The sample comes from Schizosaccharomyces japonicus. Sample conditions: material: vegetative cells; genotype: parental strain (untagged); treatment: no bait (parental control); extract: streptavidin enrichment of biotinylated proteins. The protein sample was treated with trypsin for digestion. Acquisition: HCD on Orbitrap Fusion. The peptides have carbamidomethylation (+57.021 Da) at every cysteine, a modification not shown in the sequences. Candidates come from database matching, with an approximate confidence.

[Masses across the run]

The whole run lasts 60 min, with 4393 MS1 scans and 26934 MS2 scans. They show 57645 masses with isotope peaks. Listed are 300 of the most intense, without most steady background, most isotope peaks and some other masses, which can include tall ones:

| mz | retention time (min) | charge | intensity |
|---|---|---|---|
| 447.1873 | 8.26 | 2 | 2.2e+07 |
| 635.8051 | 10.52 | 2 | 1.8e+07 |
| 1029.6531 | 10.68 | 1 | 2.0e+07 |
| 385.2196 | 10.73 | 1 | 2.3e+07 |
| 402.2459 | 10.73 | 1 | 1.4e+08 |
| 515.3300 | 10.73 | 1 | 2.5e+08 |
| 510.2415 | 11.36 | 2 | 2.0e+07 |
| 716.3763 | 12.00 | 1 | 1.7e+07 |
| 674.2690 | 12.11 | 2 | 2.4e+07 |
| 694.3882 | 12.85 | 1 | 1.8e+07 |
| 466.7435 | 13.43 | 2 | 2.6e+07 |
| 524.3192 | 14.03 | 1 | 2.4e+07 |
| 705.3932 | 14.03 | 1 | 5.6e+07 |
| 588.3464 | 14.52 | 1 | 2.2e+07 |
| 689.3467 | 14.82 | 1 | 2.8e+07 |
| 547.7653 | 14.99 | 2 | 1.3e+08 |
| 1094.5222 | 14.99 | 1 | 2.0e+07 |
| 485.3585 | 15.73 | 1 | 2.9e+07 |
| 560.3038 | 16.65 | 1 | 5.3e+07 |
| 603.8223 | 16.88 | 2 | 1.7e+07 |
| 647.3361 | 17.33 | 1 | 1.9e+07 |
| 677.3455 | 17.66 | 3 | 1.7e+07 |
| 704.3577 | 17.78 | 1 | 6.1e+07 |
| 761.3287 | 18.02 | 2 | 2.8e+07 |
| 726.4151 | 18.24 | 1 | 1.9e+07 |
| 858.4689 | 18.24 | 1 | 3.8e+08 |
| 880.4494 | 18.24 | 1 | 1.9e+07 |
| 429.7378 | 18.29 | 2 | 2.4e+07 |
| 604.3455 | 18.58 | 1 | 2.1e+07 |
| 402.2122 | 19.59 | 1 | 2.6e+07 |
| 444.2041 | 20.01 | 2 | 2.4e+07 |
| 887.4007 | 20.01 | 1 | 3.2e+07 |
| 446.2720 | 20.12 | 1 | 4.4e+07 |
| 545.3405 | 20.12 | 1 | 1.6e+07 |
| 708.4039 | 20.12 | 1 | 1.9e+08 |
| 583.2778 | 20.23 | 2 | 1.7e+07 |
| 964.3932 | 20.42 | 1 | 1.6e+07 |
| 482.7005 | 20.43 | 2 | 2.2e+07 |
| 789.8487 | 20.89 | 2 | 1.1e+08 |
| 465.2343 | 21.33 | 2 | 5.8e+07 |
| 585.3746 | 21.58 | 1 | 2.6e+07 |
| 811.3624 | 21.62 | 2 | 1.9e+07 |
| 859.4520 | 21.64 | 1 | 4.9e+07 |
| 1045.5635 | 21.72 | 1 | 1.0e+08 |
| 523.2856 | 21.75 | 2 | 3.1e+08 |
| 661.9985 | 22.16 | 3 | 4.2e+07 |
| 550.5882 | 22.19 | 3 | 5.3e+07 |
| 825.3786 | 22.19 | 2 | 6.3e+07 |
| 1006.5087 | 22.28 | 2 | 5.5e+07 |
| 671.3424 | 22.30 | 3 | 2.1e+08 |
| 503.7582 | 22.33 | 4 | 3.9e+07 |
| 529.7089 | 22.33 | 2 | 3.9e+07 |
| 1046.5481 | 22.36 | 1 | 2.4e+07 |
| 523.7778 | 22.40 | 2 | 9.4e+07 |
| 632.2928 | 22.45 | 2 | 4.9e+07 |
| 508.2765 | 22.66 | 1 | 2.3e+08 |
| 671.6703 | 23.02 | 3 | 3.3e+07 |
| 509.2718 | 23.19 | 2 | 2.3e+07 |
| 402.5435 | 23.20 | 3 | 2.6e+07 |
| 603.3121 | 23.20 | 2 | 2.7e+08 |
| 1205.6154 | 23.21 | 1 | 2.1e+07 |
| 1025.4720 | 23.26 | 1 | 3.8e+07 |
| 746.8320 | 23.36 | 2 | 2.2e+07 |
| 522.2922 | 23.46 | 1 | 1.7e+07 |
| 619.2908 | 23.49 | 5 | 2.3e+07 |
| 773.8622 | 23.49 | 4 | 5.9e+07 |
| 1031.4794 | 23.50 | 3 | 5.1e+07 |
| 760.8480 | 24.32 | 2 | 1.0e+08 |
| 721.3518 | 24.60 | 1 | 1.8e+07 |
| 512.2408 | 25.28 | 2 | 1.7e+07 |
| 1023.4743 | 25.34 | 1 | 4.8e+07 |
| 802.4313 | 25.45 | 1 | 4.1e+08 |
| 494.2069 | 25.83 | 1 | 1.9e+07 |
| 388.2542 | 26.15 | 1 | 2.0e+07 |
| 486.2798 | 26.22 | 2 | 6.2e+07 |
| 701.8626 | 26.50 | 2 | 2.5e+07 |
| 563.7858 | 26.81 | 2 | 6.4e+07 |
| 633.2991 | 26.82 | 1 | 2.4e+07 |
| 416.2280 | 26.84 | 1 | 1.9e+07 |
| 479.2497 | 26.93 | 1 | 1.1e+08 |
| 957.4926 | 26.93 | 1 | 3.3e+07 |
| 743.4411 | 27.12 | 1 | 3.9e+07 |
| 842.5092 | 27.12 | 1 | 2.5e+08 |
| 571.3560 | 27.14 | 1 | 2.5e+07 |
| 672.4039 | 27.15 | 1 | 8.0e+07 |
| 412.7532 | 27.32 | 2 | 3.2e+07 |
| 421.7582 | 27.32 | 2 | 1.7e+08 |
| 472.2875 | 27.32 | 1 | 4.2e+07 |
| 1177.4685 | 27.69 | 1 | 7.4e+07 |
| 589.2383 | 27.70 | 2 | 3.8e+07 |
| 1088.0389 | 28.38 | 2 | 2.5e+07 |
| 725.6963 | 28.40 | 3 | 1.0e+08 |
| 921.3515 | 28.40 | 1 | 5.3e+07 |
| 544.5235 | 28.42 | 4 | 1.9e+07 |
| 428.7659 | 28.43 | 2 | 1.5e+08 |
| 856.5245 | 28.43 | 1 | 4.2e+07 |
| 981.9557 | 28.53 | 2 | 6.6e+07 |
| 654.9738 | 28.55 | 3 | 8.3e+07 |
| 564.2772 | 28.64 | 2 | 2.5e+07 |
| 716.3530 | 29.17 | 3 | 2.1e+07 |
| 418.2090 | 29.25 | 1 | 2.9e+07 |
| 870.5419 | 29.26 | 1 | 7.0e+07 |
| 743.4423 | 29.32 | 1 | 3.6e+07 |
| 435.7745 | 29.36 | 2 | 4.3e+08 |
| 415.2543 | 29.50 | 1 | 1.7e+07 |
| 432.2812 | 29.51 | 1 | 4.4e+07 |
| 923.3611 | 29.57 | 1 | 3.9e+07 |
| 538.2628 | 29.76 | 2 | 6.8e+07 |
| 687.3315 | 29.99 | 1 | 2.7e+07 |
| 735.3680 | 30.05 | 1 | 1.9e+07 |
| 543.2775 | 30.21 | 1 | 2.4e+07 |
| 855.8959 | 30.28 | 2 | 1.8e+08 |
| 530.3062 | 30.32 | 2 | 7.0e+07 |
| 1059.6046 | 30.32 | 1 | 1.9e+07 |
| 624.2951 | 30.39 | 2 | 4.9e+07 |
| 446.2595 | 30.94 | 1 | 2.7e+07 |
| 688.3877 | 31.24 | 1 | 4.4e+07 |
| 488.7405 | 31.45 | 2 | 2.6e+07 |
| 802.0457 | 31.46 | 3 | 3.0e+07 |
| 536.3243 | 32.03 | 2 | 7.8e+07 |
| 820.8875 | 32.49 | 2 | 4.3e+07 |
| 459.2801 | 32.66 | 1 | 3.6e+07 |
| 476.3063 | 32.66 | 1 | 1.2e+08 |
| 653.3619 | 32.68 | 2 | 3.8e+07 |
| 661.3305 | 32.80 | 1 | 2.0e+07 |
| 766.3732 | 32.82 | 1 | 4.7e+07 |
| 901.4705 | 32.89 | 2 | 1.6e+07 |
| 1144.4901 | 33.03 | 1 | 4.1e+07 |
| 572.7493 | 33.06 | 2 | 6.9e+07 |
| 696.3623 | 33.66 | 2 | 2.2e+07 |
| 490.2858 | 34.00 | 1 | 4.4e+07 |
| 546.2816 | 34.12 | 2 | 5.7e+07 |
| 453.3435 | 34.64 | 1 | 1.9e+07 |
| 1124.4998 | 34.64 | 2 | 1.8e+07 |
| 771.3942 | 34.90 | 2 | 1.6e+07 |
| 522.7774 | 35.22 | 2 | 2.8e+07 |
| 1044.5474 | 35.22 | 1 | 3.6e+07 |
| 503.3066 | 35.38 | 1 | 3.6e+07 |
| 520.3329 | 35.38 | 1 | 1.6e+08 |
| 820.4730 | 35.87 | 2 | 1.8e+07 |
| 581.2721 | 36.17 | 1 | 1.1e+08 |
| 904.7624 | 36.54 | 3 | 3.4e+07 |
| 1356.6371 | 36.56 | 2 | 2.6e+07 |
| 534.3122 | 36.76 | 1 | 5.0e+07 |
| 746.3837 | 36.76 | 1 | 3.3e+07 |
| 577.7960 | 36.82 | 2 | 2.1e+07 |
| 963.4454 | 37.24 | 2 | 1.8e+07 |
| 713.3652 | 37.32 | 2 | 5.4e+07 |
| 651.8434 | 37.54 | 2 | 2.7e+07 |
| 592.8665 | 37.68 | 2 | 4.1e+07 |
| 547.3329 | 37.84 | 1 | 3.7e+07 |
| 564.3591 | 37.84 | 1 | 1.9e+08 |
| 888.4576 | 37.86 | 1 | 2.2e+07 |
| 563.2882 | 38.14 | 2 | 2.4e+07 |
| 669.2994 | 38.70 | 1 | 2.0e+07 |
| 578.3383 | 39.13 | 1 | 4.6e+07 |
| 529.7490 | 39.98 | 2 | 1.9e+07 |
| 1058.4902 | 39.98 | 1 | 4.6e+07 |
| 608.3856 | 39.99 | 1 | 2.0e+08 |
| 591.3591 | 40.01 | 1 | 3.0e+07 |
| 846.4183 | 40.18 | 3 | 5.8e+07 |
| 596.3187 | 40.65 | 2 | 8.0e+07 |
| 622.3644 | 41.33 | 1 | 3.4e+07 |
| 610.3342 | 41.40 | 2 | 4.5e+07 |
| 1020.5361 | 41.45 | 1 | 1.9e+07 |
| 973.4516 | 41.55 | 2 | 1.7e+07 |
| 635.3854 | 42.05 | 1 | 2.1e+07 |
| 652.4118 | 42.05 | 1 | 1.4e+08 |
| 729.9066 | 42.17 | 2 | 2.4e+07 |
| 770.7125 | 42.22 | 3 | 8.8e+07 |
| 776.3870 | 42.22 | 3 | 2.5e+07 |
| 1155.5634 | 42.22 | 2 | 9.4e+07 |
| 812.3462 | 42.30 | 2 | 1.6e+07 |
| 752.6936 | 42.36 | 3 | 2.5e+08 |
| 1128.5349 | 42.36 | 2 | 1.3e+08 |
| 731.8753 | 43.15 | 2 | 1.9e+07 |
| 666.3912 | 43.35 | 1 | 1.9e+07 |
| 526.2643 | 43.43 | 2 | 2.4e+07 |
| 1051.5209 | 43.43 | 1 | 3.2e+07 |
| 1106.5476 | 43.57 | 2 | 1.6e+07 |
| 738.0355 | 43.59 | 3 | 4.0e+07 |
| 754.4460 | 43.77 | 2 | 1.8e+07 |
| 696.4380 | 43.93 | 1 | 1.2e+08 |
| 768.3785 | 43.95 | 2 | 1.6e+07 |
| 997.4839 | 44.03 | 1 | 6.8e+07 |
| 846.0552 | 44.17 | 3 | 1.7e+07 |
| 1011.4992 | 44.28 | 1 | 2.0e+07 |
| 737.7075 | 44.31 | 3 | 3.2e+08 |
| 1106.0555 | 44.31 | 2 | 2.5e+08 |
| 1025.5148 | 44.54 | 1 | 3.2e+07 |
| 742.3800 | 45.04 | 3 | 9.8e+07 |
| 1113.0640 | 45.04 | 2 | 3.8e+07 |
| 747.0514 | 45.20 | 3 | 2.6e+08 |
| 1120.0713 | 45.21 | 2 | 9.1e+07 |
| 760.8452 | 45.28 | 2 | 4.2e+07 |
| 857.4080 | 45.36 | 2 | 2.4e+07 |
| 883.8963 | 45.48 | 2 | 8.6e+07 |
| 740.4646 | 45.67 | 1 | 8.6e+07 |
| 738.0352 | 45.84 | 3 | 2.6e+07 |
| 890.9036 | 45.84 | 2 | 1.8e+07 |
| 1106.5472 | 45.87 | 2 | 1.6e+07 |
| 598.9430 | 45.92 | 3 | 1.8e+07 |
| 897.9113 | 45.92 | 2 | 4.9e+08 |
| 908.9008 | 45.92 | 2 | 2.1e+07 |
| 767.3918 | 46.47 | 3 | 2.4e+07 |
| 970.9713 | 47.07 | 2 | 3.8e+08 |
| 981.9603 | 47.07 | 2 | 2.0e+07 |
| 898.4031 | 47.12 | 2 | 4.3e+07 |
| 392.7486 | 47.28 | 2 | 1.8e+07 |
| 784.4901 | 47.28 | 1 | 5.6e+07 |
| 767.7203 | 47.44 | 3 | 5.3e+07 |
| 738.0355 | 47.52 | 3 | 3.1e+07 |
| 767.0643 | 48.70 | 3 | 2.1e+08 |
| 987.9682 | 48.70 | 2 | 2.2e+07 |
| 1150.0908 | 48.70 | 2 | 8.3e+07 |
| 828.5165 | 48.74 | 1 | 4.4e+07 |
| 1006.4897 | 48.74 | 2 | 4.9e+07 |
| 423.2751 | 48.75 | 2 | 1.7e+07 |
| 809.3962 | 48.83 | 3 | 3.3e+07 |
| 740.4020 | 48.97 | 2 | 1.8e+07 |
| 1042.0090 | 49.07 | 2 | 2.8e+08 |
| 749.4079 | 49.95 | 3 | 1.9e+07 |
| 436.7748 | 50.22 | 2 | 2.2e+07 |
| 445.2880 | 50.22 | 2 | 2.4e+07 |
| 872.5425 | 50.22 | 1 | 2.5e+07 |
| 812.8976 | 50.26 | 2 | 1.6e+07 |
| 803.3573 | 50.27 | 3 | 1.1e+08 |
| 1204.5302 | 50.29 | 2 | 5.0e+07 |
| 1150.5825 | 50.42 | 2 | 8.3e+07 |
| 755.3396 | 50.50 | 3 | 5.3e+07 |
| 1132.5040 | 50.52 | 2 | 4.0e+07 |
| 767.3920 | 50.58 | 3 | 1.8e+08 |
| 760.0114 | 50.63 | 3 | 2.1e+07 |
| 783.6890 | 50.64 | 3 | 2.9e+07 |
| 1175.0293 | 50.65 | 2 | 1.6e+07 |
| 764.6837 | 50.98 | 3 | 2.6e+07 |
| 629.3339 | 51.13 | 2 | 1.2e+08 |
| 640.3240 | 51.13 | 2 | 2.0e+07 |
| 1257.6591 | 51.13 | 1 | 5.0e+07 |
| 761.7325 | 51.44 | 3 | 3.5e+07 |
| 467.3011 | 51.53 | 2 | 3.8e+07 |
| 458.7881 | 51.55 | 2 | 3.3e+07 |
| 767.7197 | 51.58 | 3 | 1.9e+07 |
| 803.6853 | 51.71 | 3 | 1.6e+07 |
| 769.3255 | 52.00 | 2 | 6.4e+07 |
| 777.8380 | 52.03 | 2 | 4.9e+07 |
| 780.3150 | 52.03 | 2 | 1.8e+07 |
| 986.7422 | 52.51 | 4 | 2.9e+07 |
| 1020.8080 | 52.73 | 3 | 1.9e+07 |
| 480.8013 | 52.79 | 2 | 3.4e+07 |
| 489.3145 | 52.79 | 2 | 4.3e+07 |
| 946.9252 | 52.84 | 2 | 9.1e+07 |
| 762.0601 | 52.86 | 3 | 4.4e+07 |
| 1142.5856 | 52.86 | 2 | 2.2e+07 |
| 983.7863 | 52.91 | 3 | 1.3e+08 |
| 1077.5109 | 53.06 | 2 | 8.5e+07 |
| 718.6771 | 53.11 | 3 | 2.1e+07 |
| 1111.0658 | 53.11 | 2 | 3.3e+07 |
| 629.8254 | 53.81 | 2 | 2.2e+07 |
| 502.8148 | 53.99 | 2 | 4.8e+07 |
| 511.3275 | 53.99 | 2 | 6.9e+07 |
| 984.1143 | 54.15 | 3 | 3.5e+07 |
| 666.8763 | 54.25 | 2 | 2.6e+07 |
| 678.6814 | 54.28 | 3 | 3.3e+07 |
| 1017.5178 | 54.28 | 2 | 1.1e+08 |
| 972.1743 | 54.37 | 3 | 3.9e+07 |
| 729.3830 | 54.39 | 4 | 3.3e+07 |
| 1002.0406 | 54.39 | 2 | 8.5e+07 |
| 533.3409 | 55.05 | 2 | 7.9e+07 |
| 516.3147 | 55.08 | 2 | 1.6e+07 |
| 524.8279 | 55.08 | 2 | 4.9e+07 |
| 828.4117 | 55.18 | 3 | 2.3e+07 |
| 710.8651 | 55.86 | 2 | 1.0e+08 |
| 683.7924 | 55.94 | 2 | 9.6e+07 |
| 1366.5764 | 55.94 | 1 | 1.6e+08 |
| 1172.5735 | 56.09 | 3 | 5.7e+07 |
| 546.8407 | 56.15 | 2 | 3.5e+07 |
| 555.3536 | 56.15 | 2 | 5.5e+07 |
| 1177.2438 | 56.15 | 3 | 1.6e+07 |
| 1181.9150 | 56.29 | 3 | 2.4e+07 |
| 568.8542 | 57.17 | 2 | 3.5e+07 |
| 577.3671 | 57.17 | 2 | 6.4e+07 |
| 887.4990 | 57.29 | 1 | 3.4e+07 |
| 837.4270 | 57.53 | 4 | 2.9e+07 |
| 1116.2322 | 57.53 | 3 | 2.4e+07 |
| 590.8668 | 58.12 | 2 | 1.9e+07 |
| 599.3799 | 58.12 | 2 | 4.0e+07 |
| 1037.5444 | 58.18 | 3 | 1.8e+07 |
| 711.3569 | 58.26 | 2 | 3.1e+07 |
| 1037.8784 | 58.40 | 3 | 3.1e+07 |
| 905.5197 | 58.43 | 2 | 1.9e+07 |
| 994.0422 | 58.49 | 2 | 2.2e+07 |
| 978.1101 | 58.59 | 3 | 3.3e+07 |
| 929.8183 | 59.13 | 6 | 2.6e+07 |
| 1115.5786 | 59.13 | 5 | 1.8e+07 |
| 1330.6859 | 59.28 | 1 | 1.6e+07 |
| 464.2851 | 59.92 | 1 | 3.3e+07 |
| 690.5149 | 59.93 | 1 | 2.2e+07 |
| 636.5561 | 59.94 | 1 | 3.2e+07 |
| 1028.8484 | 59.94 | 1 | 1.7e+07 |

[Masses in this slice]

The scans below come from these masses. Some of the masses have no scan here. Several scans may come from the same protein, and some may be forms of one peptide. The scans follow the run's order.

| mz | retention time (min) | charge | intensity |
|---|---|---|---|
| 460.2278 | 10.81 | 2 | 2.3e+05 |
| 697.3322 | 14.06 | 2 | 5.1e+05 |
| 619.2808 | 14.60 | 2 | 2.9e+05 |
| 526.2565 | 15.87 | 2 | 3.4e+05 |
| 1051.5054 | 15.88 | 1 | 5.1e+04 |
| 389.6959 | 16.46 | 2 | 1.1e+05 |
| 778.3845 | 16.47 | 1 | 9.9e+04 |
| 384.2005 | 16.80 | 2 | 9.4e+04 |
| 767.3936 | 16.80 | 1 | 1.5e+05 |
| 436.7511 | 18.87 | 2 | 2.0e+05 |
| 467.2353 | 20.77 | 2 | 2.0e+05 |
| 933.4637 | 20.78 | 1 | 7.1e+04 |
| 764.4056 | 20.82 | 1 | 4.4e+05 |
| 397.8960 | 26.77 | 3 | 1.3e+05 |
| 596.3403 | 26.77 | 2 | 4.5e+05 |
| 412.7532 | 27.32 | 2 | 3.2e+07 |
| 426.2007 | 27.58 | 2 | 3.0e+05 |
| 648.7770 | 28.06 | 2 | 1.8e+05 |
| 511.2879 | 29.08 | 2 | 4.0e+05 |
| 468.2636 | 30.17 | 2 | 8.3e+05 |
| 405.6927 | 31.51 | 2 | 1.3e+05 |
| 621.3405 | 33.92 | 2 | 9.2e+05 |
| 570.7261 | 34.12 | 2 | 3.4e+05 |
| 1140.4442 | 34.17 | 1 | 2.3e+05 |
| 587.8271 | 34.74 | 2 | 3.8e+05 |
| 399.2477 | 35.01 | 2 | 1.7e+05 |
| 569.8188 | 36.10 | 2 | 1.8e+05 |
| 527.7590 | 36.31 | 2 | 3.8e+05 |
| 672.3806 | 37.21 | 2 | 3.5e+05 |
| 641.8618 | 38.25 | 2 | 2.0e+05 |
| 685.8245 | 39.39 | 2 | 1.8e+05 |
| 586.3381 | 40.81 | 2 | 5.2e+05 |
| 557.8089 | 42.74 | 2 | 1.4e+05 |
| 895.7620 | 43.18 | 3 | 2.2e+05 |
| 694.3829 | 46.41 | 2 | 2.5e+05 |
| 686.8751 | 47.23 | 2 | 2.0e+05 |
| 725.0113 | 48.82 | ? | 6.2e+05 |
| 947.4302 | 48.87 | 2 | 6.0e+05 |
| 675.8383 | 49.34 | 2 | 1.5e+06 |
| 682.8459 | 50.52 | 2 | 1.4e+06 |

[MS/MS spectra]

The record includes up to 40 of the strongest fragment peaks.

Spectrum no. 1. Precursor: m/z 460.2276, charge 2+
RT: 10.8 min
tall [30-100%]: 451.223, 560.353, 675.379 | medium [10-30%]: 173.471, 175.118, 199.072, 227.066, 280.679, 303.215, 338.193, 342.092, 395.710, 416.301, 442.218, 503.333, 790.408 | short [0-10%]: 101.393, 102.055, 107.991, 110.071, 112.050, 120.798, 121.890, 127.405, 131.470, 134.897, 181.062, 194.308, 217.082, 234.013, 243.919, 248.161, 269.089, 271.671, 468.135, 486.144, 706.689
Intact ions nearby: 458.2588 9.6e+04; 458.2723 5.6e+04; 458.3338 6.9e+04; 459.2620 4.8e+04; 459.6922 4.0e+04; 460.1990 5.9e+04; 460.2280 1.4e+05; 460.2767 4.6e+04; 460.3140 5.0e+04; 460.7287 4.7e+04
Match: EDDGSIKR
Estimated confidence: confident
From: Ribomal-ubiquitin fusion protein Ubi5 (ubi5, B6K037)
What each peak is: a(1) 102.06, y(1) 175.12, a(2) 217.08, b(2)-18 227.07, y(5)-18^2 271.67, y(5)^2 280.68, y(2) 303.22, y(6)^2 338.19, b(3)-18 342.09, y(7)^2 395.71, y(3) 416.30, parent-18^2 451.22, b(5)-18 486.14, y(4) 503.33, y(5) 560.35, y(6) 675.38, y(7) 790.41

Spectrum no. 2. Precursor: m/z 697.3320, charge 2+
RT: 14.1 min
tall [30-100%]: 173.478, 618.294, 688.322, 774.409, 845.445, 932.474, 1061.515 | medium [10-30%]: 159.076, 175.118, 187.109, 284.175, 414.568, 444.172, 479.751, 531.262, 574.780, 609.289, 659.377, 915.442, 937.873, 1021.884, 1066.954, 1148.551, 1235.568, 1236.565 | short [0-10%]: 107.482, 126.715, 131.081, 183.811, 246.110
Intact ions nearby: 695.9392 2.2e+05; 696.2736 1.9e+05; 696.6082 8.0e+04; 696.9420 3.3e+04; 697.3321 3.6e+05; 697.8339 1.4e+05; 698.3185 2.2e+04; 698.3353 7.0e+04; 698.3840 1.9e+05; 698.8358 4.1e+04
Match: SASSESADNELKR
Estimated confidence: confident
From: Nucleocytoplasmic transport chaperone Srp40 (srp40, B6JZT5)
What each peak is: a(2) 131.08, b(2) 159.08, y(1) 175.12, b(3) 246.11, b(5)-18 444.17, y(9)^2 531.26, y(10)^2 574.78, y(11)-18^2 609.29, y(11)^2 618.29, y(5) 659.38, parent-18^2 688.32, y(6) 774.41, y(7) 845.45, y(8)-17 915.44, y(8) 932.47, y(9) 1061.52, y(10) 1148.55, y(11) 1235.57, y(11) 13C 1236.57

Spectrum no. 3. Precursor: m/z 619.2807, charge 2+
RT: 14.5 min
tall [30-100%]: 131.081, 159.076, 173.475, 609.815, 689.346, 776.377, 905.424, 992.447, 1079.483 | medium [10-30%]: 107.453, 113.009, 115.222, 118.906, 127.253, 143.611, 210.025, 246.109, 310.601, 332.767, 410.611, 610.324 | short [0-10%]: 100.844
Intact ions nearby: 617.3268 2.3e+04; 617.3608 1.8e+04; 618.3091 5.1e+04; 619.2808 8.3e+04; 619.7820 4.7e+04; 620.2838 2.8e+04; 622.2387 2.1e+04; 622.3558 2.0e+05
Relative to scan 2, the neutral mass is about 156.10 Da lighter. Shared peaks include scan 2's b(2) and b(3). Moved by the same mass: scan 2's y(7) to 689.35 (y(6) here), y(8) to 776.38 (y(7) here), y(9) to 905.42 (y(8) here), y(10) to 992.45 (y(9) here), y(11) to 1079.48 (y(10) here).
Match: SASSESADNELK
Estimated confidence: fairly confident
From: Nucleocytoplasmic transport chaperone Srp40 (srp40, B6JZT5)
What each peak is: a(2) 131.08, b(2) 159.08, b(3) 246.11, y(6) 689.35, y(7) 776.38, y(8) 905.42, y(9) 992.45, y(10) 1079.48

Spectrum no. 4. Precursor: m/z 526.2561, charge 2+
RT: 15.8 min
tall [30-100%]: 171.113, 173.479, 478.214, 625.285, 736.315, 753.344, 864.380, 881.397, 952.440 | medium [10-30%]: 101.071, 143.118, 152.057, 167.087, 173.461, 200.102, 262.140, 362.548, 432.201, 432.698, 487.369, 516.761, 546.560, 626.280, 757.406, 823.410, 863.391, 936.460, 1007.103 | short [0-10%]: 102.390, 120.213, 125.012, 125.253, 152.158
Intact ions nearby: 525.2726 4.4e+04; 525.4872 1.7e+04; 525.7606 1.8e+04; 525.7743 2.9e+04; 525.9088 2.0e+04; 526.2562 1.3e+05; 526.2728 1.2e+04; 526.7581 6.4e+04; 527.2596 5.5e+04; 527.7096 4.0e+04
Match: VAQQFSEDK
Estimated confidence: confident
From: Peptidyl-prolyl cis-trans isomerase (SJAG_00950, B6JX24)
What each peak is: immonium Q 101.07, a(2) 143.12, b(2) 171.11, int(AQ) 200.10, y(2) 262.14, y(7)-18^2 432.20, y(7)-17^2 432.70, y(4) 478.21, y(5) 625.29, y(6)-17 736.32, y(6) 753.34, y(7)-18 863.39, y(7)-17 864.38, y(7) 881.40, y(8) 952.44

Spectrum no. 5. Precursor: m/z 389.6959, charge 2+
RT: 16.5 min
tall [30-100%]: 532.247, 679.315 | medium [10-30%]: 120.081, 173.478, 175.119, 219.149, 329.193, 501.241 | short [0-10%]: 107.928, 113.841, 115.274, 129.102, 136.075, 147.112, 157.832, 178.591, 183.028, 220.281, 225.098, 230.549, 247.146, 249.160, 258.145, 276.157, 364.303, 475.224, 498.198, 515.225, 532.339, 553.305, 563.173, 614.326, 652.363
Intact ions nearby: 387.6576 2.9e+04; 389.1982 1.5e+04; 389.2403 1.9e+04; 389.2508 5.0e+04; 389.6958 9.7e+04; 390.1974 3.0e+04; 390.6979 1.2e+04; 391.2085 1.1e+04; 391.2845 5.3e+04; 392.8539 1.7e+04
Match: VFGANDR
Estimated confidence: fairly confident
From: Sulfate adenylyltransferase (sua1, B6K4C0)
What each peak is: immonium F 120.08, y(1) 175.12, a(2) 219.15, b(2) 247.15, y(4) 475.22, y(5)-17 515.23, y(5) 532.25, y(6) 679.32

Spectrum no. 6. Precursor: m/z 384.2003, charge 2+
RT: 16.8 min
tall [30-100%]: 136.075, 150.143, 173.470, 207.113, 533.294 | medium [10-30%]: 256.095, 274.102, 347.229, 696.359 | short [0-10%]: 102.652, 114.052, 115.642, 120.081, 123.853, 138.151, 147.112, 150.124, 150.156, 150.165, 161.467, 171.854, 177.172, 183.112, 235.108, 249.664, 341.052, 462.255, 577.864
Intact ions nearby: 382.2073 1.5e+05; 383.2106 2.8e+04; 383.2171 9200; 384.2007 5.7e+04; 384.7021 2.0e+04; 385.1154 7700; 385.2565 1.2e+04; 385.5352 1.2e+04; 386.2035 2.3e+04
Match: AYADSIK
Estimated confidence: fairly confident
From: Sulfate adenylyltransferase (sua1, B6K4C0)
What each peak is: immonium Y 136.08, y(1) 147.11, a(2) 207.11, b(2) 235.11, int(ADS-18) 256.10, int(ADS) 274.10, y(3) 347.23, y(4) 462.26, y(5) 533.29, y(6) 696.36

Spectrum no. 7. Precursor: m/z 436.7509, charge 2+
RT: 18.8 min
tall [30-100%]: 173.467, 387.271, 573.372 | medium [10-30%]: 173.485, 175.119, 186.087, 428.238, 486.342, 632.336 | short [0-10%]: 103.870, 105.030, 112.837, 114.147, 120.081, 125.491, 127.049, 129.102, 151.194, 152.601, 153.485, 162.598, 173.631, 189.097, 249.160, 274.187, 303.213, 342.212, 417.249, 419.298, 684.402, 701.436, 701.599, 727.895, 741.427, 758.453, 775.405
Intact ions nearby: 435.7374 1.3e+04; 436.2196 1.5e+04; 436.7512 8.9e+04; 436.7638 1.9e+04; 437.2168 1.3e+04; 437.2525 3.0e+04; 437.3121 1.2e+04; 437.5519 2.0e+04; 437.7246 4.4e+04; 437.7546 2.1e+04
Match: GGGQSVLVR
Estimated confidence: confident
From: Peptidyl-prolyl cis-trans isomerase (SJAG_00950, B6JX24)
What each peak is: y(1) 175.12, int(GQ) 186.09, y(2) 274.19, y(6)-18^2 342.21, y(3) 387.27, parent-17^2 428.24, y(4) 486.34, y(5) 573.37, y(6)-17 684.40, y(6) 701.44, y(7)-17 741.43, y(7) 758.45

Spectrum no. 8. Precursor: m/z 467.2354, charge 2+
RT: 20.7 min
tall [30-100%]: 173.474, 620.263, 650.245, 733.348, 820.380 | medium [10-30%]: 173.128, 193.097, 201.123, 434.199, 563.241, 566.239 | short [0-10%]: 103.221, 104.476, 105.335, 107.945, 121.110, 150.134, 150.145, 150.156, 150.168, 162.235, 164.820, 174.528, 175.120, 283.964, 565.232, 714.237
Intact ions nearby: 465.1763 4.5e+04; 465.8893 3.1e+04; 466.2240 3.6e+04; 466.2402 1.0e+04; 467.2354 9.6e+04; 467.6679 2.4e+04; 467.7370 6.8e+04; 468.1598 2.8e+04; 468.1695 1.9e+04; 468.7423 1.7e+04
Match: ISLGESGDR
Estimated confidence: confident
From: 60S ribosomal protein L11 (rpl11b, B6JVQ0)
What each peak is: a(2) 173.13, y(1) 175.12, b(2) 201.12, y(4) 434.20, y(5) 563.24, y(6) 620.26, y(7) 733.35, y(8) 820.38

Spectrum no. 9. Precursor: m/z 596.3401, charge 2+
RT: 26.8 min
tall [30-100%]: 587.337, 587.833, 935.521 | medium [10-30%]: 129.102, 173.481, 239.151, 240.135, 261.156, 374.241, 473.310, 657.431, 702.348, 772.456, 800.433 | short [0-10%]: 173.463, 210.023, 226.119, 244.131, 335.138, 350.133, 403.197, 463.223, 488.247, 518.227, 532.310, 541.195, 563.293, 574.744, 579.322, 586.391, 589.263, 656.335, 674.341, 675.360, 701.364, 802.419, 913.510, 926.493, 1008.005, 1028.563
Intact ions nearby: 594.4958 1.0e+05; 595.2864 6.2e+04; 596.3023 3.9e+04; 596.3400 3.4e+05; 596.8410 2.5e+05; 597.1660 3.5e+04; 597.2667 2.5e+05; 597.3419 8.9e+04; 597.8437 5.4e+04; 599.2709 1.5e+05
Match: QKYDAIVLNK
Estimated confidence: confident
From: 60S ribosomal protein L11 (rpl11b, B6JVQ0)
What each peak is: y(1)-18 129.10, b(2)-18 239.15, b(2)-17 240.14, y(2)-17 244.13, y(2) 261.16, int(YDA) 350.13, y(3) 374.24, b(3)-17 403.20, y(4) 473.31, b(4)-17 518.23, y(9)^2 532.31, y(5) 586.39, parent-18^2 587.34, parent-17^2 587.83, b(5)-17 589.26, y(6) 657.43, b(6)-18 701.36, b(6)-17 702.35, y(7) 772.46, b(7)-18 800.43, b(8)-18 913.51, y(8) 935.52

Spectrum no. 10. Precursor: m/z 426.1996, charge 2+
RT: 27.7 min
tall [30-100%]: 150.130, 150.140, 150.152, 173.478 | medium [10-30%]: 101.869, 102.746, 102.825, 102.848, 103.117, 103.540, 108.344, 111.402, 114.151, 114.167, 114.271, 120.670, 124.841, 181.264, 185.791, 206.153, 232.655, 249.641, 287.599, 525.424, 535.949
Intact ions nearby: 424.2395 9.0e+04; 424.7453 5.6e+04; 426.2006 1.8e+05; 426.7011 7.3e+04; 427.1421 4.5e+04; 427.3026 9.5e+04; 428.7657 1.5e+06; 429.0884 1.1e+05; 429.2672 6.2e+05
Match: no confident match

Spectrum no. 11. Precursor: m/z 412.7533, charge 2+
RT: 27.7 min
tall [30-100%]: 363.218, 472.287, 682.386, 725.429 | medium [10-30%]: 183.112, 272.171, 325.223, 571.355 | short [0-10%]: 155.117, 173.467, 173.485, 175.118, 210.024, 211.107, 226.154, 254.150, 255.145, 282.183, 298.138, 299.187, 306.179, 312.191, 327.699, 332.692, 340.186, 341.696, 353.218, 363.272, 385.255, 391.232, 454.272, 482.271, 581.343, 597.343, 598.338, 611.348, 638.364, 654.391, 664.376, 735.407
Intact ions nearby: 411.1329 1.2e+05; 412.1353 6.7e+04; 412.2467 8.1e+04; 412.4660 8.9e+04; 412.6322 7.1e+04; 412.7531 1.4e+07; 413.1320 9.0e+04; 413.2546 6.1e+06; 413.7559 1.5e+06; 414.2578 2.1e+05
Match: IDPKVPR
Estimated confidence: doubtful
From: NADP-dependent oxidoreductase domain-containing protein (SJAG_00242, B6JV40), if the peptide is right
What each peak is: y(1) 175.12, b(2)-18 211.11, y(2)-17 255.15, y(2) 272.17, b(4) 454.27

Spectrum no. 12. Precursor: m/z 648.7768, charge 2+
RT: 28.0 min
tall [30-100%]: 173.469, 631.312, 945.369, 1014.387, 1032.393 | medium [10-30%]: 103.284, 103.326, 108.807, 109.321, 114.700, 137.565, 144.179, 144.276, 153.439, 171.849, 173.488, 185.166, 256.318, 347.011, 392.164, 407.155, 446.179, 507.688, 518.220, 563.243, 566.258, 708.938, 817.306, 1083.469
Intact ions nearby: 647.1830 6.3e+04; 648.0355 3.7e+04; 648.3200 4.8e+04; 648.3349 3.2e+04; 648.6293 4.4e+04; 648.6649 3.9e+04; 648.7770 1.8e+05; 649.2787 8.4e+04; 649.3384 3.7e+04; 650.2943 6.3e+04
Match: RECPNCGASVF
Estimated confidence: leaning
From: Ribomal-ubiquitin fusion protein Ubi5 (ubi5, B6K037), if the peptide is right
What each peak is: b(3) 446.18, b(9)-18^2 507.69, b(6) 817.31, b(8) 945.37, b(9)-18 1014.39, b(9) 1032.39

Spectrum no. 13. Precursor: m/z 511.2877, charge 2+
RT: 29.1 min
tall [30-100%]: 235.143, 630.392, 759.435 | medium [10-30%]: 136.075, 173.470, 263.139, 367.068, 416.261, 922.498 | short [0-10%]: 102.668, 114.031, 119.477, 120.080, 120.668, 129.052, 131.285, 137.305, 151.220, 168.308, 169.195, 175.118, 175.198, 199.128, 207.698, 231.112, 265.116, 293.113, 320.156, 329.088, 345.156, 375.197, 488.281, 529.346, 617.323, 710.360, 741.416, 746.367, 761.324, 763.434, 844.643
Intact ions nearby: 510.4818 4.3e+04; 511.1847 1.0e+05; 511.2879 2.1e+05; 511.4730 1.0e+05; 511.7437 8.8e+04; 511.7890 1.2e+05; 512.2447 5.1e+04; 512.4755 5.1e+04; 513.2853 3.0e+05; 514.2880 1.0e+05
Match: VYETIIQR
Estimated confidence: confident
From: Sulfate adenylyltransferase (sua1, B6K4C0)
What each peak is: immonium Y 136.08, y(1) 175.12, a(2) 235.14, b(2) 263.14, int(YE-28) 265.12, int(YE) 293.11, y(3) 416.26, y(4) 529.35, y(5) 630.39, y(6) 759.44, y(7) 922.50

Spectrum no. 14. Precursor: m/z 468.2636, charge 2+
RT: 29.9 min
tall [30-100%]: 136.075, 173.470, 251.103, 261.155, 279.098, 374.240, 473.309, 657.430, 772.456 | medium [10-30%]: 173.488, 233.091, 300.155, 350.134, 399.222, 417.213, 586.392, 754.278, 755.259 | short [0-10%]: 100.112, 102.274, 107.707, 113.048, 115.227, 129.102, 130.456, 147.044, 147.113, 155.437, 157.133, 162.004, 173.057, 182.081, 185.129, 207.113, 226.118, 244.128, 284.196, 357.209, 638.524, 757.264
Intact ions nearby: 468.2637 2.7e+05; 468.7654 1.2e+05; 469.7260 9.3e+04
Relative to scan 9, the neutral mass is about 256.15 Da lighter. The peaks in common include scan 9's y(2), y(3), y(4), y(5), y(6) and y(7).
Match: YDAIVLNK
Estimated confidence: confident
From: 60S ribosomal protein L11 (rpl11b, B6JVQ0)
What each peak is: y(1)-18 129.10, immonium Y 136.08, y(1) 147.11, int(AI-28) 157.13, int(AI) 185.13, y(2)-17 244.13, a(2) 251.10, y(2) 261.16, b(2) 279.10, int(AIV) 284.20, int(DAI) 300.16, b(3) 350.13, y(3)-17 357.21, y(3) 374.24, int(DAIV) 399.22, y(4) 473.31, y(5) 586.39, y(6) 657.43, y(7) 772.46

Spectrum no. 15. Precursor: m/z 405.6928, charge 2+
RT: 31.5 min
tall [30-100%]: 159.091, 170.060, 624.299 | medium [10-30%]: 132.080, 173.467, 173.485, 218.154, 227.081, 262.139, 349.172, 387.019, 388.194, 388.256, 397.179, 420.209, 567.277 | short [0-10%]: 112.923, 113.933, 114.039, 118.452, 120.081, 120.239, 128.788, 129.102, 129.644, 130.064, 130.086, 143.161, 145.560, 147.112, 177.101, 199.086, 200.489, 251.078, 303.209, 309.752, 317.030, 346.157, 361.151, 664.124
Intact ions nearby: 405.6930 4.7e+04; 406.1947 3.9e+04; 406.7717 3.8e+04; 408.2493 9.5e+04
Match: WGFASDK
Estimated confidence: confident
From: Nucleocytoplasmic transport chaperone Srp40 (srp40, B6JZT5)
What each peak is: immonium F 120.08, y(1)-18 129.10, y(1)-17 130.09, y(1) 147.11, immonium W 159.09, y(2) 262.14, y(3) 349.17, parent-17^2 397.18, y(4) 420.21, y(5) 567.28, y(6) 624.30

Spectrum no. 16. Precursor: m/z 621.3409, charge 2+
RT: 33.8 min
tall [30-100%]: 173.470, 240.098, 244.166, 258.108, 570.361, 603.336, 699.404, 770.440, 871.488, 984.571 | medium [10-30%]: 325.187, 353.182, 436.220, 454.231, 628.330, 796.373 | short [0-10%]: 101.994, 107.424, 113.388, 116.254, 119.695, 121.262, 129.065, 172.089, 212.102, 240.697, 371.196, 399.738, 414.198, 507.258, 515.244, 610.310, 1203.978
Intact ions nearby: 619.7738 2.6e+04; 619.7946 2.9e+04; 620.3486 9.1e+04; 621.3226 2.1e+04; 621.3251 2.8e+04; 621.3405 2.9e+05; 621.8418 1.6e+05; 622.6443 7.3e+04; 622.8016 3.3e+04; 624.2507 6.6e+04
Match: EQLTAEAAALPK
Estimated confidence: confident
From: Sulfate adenylyltransferase (sua1, B6K4C0)
What each peak is: b(2)-18 240.10, y(2) 244.17, b(2) 258.11, b(3)-18 353.18, b(3) 371.20, b(4)-18 454.23, y(6) 570.36, y(7) 699.40, y(8) 770.44, y(9) 871.49, y(10) 984.57

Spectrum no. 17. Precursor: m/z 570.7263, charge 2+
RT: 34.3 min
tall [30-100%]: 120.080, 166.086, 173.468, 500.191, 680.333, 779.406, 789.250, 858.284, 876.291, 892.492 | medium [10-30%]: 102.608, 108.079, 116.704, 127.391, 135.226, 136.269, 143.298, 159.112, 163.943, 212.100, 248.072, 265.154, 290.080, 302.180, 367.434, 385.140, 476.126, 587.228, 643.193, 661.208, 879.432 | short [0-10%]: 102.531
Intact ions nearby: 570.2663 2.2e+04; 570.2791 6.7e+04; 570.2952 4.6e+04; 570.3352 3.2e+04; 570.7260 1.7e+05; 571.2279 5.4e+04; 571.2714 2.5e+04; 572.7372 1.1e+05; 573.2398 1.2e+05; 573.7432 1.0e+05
Match: ECPNCGASVF
Estimated confidence: confident
From: Ribomal-ubiquitin fusion protein Ubi5 (ubi5, B6K037)
What each peak is: immonium F 120.08, y(1) 166.09, y(2) 265.15, b(2) 290.08, int(PNCGA) 500.19, b(5)-18 643.19, b(5) 661.21, b(7) 789.25, b(8)-18 858.28, b(8) 876.29

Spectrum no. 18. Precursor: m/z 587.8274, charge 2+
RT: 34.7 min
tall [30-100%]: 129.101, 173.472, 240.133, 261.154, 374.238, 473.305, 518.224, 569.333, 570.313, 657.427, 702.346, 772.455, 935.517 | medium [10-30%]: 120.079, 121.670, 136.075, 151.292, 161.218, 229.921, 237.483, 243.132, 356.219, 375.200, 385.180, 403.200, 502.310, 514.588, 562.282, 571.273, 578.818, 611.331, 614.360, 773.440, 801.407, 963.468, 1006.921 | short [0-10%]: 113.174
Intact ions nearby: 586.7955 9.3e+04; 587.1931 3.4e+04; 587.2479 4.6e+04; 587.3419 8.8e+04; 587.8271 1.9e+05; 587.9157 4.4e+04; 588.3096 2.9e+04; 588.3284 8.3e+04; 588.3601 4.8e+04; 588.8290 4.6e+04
Against scan 9, this peptide measures about 17.03 Da lighter. Shared peaks include scan 9's y(2), y(3), y(4), y(6), y(7) and y(8).
Match: [Gln->pyro-Glu]-QKYDAIVLNK
Estimated confidence: confident
From: 60S ribosomal protein L11 (rpl11b, B6JVQ0)
What each peak is: y(1)-18 129.10, immonium Y 136.08, b(2) 240.13, y(2) 261.15, y(3) 374.24, a(3) 375.20, b(3) 403.20, y(4) 473.31, b(4) 518.22, parent-18^2 578.82, y(6) 657.43, b(6) 702.35, y(7) 772.46, b(7) 801.41, y(8) 935.52

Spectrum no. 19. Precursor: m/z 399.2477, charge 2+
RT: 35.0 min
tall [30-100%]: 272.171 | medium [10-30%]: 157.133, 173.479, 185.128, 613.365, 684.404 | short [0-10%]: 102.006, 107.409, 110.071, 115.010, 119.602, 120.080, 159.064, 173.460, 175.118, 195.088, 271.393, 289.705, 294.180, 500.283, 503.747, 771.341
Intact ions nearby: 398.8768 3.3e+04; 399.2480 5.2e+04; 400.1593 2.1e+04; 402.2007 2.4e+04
Match: IALLDPR
Estimated confidence: confident
From: Sulfate adenylyltransferase (sua1, B6K4C0)
What each peak is: a(2) 157.13, y(1) 175.12, b(2) 185.13, y(2) 272.17, y(4) 500.28, y(5) 613.37, y(6) 684.40

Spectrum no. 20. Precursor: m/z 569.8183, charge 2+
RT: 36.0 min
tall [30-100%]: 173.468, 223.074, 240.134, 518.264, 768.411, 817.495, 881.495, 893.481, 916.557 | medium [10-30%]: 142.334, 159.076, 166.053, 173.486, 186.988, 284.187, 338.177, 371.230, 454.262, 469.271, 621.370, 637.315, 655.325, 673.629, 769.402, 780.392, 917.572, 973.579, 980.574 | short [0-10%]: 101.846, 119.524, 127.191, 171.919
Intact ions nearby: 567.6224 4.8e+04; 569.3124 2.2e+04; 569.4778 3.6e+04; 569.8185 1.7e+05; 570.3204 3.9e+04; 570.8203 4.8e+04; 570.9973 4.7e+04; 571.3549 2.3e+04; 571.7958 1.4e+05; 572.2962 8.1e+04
Match: ASVLIHPVVGM[Oxidation]
Estimated confidence: confident
From: Sulfate adenylyltransferase (sua1, B6K4C0)
What each peak is: b(2) 159.08, y(1) 166.05, y(2) 223.07, b(3)-18 240.13, b(4) 371.23, y(5) 518.26, b(6) 621.37, y(6) 655.33, y(7) 768.41, b(8) 817.50, y(8) 881.50, b(9) 916.56, b(10) 973.58, y(9) 980.57

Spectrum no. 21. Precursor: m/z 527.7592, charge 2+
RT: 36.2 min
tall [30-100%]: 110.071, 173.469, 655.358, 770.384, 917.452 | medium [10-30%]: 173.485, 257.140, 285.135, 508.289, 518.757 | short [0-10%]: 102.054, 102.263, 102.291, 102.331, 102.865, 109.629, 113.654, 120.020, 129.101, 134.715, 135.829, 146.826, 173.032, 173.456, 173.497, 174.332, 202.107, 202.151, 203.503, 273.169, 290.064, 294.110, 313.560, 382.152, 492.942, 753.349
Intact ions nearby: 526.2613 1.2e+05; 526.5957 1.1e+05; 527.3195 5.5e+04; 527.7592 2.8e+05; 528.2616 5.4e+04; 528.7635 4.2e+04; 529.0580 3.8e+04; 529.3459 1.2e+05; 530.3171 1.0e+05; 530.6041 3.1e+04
Match: HFDFVAYR
Estimated confidence: confident
From: Sulfate adenylyltransferase (sua1, B6K4C0)
What each peak is: immonium H 110.07, a(2) 257.14, b(2) 285.14, b(3)-18 382.15, y(4) 508.29, parent-18^2 518.76, y(5) 655.36, y(6) 770.38, y(7) 917.45

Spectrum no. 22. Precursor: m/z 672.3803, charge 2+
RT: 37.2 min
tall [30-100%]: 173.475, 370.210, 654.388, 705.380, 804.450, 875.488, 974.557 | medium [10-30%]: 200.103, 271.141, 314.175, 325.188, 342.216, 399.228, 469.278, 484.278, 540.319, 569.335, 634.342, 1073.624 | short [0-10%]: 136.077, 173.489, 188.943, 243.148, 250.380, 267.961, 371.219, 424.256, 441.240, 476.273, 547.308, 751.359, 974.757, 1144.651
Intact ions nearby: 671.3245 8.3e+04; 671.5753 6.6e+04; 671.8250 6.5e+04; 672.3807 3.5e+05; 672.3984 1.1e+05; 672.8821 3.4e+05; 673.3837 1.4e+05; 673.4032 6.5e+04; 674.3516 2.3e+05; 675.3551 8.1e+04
Match: AGAAVVAVASASELK
Estimated confidence: confident
From: Sulfate adenylyltransferase (sua1, B6K4C0)
What each peak is: b(3) 200.10, a(4) 243.15, b(4) 271.14, a(5) 342.22, b(5) 370.21, b(6) 469.28, y(4) 476.27, b(7) 540.32, y(5) 547.31, y(6) 634.34, y(7) 705.38, y(8) 804.45, y(9) 875.49, y(10) 974.56, y(11) 1073.62, y(12) 1144.65

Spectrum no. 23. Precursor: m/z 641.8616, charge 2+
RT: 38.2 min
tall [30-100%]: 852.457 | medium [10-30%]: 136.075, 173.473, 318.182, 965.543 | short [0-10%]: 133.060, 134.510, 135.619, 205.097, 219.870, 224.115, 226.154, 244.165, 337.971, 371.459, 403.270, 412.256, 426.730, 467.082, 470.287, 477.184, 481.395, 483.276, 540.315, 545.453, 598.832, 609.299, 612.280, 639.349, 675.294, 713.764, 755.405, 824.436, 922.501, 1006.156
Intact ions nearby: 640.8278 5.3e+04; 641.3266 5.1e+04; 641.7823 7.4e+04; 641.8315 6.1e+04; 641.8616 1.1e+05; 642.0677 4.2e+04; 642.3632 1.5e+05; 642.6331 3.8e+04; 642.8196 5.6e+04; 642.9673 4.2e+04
Match: FGLLPSQQPAPK
Estimated confidence: confident
From: H/ACA ribonucleoprotein complex subunit NOP10 (nop10, B6JW00)
What each peak is: b(2) 205.10, y(2)-18 226.15, y(2) 244.17, b(3) 318.18, y(4) 412.26, y(8)^2 426.73, y(9)^2 483.28, y(5) 540.32, int(PSQQPA) 609.30, y(7) 755.41, y(8) 852.46, y(9) 965.54

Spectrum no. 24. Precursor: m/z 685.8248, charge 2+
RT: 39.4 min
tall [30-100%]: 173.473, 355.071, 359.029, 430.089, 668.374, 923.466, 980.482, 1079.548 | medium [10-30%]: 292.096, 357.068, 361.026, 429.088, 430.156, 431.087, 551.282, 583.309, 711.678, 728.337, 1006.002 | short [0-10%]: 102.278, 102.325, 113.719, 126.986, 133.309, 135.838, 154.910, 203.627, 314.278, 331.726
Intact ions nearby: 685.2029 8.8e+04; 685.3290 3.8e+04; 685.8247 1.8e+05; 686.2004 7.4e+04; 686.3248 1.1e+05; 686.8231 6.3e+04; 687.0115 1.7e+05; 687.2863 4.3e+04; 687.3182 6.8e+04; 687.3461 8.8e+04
Match: GSM[Oxidation]VGPFQDAAFK
Estimated confidence: fairly confident
From: Peptidyl-prolyl cis-trans isomerase (SJAG_00950, B6JX24)
What each peak is: b(3) 292.10, y(5) 551.28, y(8) 923.47, y(9) 980.48, y(10) 1079.55

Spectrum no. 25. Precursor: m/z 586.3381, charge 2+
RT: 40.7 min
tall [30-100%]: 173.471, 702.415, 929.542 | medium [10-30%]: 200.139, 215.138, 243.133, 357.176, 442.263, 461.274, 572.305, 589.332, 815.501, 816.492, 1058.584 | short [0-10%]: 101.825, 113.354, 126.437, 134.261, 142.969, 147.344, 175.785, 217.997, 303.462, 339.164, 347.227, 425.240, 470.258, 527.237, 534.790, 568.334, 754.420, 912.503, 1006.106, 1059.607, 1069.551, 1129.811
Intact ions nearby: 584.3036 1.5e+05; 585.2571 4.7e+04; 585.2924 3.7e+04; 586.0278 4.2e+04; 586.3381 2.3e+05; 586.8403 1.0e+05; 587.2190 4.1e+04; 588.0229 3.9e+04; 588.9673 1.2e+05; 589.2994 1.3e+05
Match: LENILQNSLK
Estimated confidence: confident
From: Nucleocytoplasmic transport chaperone Srp40 (srp40, B6JZT5)
What each peak is: a(2) 215.14, b(2) 243.13, b(3)-18 339.16, y(3) 347.23, b(3) 357.18, a(4) 442.26, y(4) 461.27, b(4) 470.26, y(5)-17 572.31, y(5) 589.33, y(6) 702.42, y(7) 815.50, y(8)-17 912.50, y(8) 929.54, y(9) 1058.58

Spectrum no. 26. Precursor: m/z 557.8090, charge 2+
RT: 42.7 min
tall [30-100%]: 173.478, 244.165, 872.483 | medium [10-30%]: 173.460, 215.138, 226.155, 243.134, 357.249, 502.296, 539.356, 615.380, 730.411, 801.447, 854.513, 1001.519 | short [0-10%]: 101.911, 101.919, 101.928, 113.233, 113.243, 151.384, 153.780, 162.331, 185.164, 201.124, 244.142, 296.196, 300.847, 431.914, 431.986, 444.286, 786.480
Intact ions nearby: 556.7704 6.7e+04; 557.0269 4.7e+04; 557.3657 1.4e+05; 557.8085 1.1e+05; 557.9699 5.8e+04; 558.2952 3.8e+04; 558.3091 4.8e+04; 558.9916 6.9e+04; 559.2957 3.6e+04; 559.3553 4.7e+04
Match: LEAADLLVDR
Estimated confidence: confident
From: Protein transport protein SEC23 (sec231, B6K0I3)
What each peak is: a(2) 215.14, b(2) 243.13, y(4) 502.30, y(5) 615.38, y(6) 730.41, y(7) 801.45, y(8) 872.48, y(9) 1001.52

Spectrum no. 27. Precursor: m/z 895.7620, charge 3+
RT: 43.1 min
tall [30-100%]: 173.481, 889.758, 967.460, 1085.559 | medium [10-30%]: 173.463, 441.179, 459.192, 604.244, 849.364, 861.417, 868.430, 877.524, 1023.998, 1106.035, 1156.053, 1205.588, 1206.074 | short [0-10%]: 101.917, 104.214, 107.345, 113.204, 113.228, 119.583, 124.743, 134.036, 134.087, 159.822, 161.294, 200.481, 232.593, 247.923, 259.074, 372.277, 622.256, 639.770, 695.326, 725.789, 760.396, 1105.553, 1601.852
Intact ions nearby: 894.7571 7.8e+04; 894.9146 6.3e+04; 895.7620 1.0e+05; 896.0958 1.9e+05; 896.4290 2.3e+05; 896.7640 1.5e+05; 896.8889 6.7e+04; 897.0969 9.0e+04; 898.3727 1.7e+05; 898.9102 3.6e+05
Match: QM[Oxidation]VTYLPDEDTYKPLDQVEAGTR
Estimated confidence: fairly confident
From: Sulfate adenylyltransferase (sua1, B6K4C0)
What each peak is: b(2)-17 259.07, b(4)-17 459.19, b(5)-17 622.26, y(7) 760.40, y(15)^2 861.42, parent-18^3 889.76, y(17)^2 967.46, y(18)^2 1024.00, y(10) 1085.56, y(20)^2 1156.05, y(21)^2 1205.59

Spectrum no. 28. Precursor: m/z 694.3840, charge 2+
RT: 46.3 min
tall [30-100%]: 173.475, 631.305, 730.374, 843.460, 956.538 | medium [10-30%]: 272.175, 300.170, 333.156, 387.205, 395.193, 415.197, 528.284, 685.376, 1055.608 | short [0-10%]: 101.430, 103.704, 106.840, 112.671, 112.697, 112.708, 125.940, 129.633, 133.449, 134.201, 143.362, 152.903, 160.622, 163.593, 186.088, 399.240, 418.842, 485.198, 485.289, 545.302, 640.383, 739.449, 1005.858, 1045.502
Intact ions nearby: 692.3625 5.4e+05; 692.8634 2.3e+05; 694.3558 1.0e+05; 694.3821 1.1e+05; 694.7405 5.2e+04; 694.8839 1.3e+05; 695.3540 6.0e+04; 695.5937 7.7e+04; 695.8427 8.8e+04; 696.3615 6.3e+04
Match: QGFVLLVPSNADK
Estimated confidence: confident
From: Sulfate adenylyltransferase (sua1, B6K4C0)
What each peak is: b(2) 186.09, b(3) 333.16, b(4)-17 415.20, int(PSNAD) 485.20, b(5)-17 528.28, b(5) 545.30, y(6) 631.31, b(6)-18 640.38, parent-18^2 685.38, y(7) 730.37, b(7)-18 739.45, y(8) 843.46, y(9) 956.54

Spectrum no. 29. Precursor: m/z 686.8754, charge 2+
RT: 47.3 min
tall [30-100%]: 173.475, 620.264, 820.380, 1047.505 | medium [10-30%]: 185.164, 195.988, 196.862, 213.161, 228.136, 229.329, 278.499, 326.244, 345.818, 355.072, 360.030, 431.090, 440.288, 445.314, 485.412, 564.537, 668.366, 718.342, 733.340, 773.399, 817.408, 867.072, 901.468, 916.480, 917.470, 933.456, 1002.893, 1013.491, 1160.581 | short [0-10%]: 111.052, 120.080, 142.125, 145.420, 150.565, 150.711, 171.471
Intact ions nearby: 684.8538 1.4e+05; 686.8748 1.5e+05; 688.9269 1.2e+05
Compared with scan 8, this peptide measures about 439.28 Da heavier. Shared peaks include that scan's y(6), y(7) and y(8).
Match: LVLNISLGESGDR
Estimated confidence: confident
From: 60S ribosomal protein L11 (rpl11b, B6JVQ0)
What each peak is: a(2) 185.16, b(2) 213.16, b(3) 326.24, b(4) 440.29, y(6) 620.26, y(7) 733.34, y(8) 820.38, y(9) 933.46, y(10) 1047.51, y(11) 1160.58

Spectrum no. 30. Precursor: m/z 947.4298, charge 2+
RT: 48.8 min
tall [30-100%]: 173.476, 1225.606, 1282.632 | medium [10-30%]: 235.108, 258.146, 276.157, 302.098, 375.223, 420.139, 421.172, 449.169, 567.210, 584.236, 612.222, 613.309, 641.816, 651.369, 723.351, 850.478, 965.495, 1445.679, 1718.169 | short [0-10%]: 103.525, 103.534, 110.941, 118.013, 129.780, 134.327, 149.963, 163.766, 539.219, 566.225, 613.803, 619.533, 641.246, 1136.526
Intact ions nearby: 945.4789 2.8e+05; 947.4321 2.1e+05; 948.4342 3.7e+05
Match: GEDFYGPYDAQYLVEK
Estimated confidence: confident
From: Sulfate adenylyltransferase (sua1, B6K4C0)
What each peak is: y(2)-18 258.15, y(2) 276.16, b(3) 302.10, y(3) 375.22, a(4) 421.17, b(4) 449.17, a(5) 584.24, b(5) 612.22, y(10)^2 613.31, y(11)^2 641.82, y(5) 651.37, y(12)^2 723.35, y(7) 850.48, y(8) 965.50, y(10) 1225.61, y(11) 1282.63, y(12) 1445.68

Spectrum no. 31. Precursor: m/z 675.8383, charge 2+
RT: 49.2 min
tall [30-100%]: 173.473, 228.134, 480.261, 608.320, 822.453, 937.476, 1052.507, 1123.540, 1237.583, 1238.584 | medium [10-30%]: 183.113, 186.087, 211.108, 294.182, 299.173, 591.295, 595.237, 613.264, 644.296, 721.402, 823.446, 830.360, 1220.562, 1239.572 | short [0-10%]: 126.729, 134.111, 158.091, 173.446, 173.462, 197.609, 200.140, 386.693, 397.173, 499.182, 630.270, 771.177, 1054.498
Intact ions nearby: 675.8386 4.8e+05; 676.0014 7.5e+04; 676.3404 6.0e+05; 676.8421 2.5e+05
Match: INADDTIQWFK
Estimated confidence: confident
From: 60S ribosomal protein L11 (rpl11b, B6JVQ0)
What each peak is: int(NA-28) 158.09, int(NA) 186.09, a(2) 200.14, b(2)-17 211.11, b(2) 228.13, y(2) 294.18, b(3) 299.17, b(4)-17 397.17, y(3) 480.26, y(4)-17 591.30, y(4) 608.32, b(6) 630.27, y(5) 721.40, y(6) 822.45, y(7) 937.48, y(8) 1052.51, y(9) 1123.54, y(10)-17 1220.56, y(10) 1237.58, y(10) 13C 1238.58

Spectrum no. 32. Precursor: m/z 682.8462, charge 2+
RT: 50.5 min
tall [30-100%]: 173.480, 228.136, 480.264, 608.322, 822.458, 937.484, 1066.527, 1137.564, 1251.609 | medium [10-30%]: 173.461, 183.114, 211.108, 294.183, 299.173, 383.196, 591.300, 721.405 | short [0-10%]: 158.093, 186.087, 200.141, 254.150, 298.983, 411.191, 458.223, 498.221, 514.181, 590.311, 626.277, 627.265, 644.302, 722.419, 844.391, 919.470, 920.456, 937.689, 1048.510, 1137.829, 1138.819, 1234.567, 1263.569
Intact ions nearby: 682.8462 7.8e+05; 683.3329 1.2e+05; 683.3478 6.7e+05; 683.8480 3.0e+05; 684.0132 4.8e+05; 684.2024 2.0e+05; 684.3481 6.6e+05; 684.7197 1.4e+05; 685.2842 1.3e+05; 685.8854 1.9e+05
Match: INAEDTIQWFK
Estimated confidence: confident
From: a variant or close relative of 60S ribosomal protein L11 (rpl11b, B6JVQ0)
What each peak is: int(NA-28) 158.09, int(NA) 186.09, a(2) 200.14, b(2)-17 211.11, b(2) 228.14, y(2) 294.18, b(3) 299.17, b(4)-17 411.19, y(3) 480.26, y(4)-18 590.31, y(4)-17 591.30, y(4) 608.32, b(6)-18 626.28, b(6)-17 627.27, y(5) 721.41, y(6) 822.46, y(7)-18 919.47, y(7)-17 920.46, y(7) 937.48, y(8)-18 1048.51, y(8) 1066.53, y(9) 1137.56, y(10) 1251.61

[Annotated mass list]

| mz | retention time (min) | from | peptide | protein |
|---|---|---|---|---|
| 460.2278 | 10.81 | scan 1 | EDDGSIKR | ubi5 |
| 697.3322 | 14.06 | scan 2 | SASSESADNELKR | srp40 |
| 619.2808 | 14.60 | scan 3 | SASSESADNELK | srp40 |
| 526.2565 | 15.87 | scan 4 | VAQQFSEDK | Peptidyl-prolyl cis-trans isomerase (B6JX24) |
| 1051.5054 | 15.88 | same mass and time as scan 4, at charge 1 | VAQQFSEDK | Peptidyl-prolyl cis-trans isomerase (B6JX24) |
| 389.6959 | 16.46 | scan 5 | VFGANDR | sua1 |
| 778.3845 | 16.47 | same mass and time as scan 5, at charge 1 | VFGANDR | sua1 |
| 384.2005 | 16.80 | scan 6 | AYADSIK | sua1 |
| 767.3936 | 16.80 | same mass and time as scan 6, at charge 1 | AYADSIK | sua1 |
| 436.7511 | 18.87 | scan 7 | GGGQSVLVR | Peptidyl-prolyl cis-trans isomerase (B6JX24) |
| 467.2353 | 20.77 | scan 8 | ISLGESGDR | rpl11b |
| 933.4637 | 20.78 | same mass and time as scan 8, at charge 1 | ISLGESGDR | rpl11b |
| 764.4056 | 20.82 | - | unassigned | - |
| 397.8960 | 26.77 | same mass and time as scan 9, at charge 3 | QKYDAIVLNK | rpl11b |
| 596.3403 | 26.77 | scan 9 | QKYDAIVLNK | rpl11b |
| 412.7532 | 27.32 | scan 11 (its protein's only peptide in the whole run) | IDPKVPR (only a guess) | NADP-dependent oxidoreductase domain-containing protein (B6JV40), if the peptide is right (rests on one peptide) |
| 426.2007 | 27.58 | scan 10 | unassigned | - |
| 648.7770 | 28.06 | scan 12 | RECPNCGASVF (uncertain) | ubi5, if the peptide is right |
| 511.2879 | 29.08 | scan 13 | VYETIIQR | sua1 |
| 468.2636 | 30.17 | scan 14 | YDAIVLNK | rpl11b |
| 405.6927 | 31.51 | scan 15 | WGFASDK | srp40 |
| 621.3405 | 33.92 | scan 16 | EQLTAEAAALPK | sua1 |
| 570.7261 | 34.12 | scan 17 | ECPNCGASVF | ubi5 |
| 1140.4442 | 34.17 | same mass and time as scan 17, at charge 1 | ECPNCGASVF | ubi5 |
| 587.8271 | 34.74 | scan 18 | [Gln->pyro-Glu]-QKYDAIVLNK | rpl11b |
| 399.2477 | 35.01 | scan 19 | IALLDPR | sua1 |
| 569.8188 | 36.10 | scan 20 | ASVLIHPVVGM[Oxidation] | sua1 |
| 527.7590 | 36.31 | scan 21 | HFDFVAYR | sua1 |
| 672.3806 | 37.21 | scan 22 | AGAAVVAVASASELK | sua1 |
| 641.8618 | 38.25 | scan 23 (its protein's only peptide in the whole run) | FGLLPSQQPAPK | nop10 (rests on one peptide) |
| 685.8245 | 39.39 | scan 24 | GSM[Oxidation]VGPFQDAAFK | Peptidyl-prolyl cis-trans isomerase (B6JX24) |
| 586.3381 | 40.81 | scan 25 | LENILQNSLK | srp40 |
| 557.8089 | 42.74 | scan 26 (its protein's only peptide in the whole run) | LEAADLLVDR | sec231 (rests on one peptide) |
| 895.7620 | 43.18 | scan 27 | QM[Oxidation]VTYLPDEDTYKPLDQVEAGTR | sua1 |
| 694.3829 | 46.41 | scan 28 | QGFVLLVPSNADK | sua1 |
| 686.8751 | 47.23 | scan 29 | LVLNISLGESGDR | rpl11b |
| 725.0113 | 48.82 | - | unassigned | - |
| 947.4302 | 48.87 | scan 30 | GEDFYGPYDAQYLVEK | sua1 |
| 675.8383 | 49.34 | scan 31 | INADDTIQWFK | rpl11b |
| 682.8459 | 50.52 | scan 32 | INAEDTIQWFK | a variant or close relative of rpl11b |

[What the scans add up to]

- Scans 1 and 17: 2 peptides of Ribomal-ubiquitin fusion protein Ubi5 (ubi5, B6K037). These scans cover residues 109-116 and 120-129 of its 150 residues. Scan 12 may belong here too.
- Scans 2, 3, 15 and 25: 4 peptides of Nucleocytoplasmic transport chaperone Srp40 (srp40, B6JZT5). These scans cover residues 43-52, 292-304 and 333-339 of its 394 residues.
- Scans 4, 7 and 24: 3 peptides of Peptidyl-prolyl cis-trans isomerase (SJAG_00950, B6JX24). These scans cover residues 5-13, 39-47 and 60-72 of its 101 residues.
- Scans 5, 6, 13, 16, 19, 20, 21, 22, 27, 28 and 30: 11 peptides of Sulfate adenylyltransferase (sua1, B6K4C0). These scans cover residues 21-32, 89-95, 100-106, 132-138, 167-174, 218-228, 242-249, 302-317, 330-352, 394-406 and 444-458 of its 492 residues.
- Scans 8, 9, 14, 18, 29, 31 and 32: 6 peptides of 60S ribosomal protein L11 (rpl11b, B6JVQ0) or of its close relatives.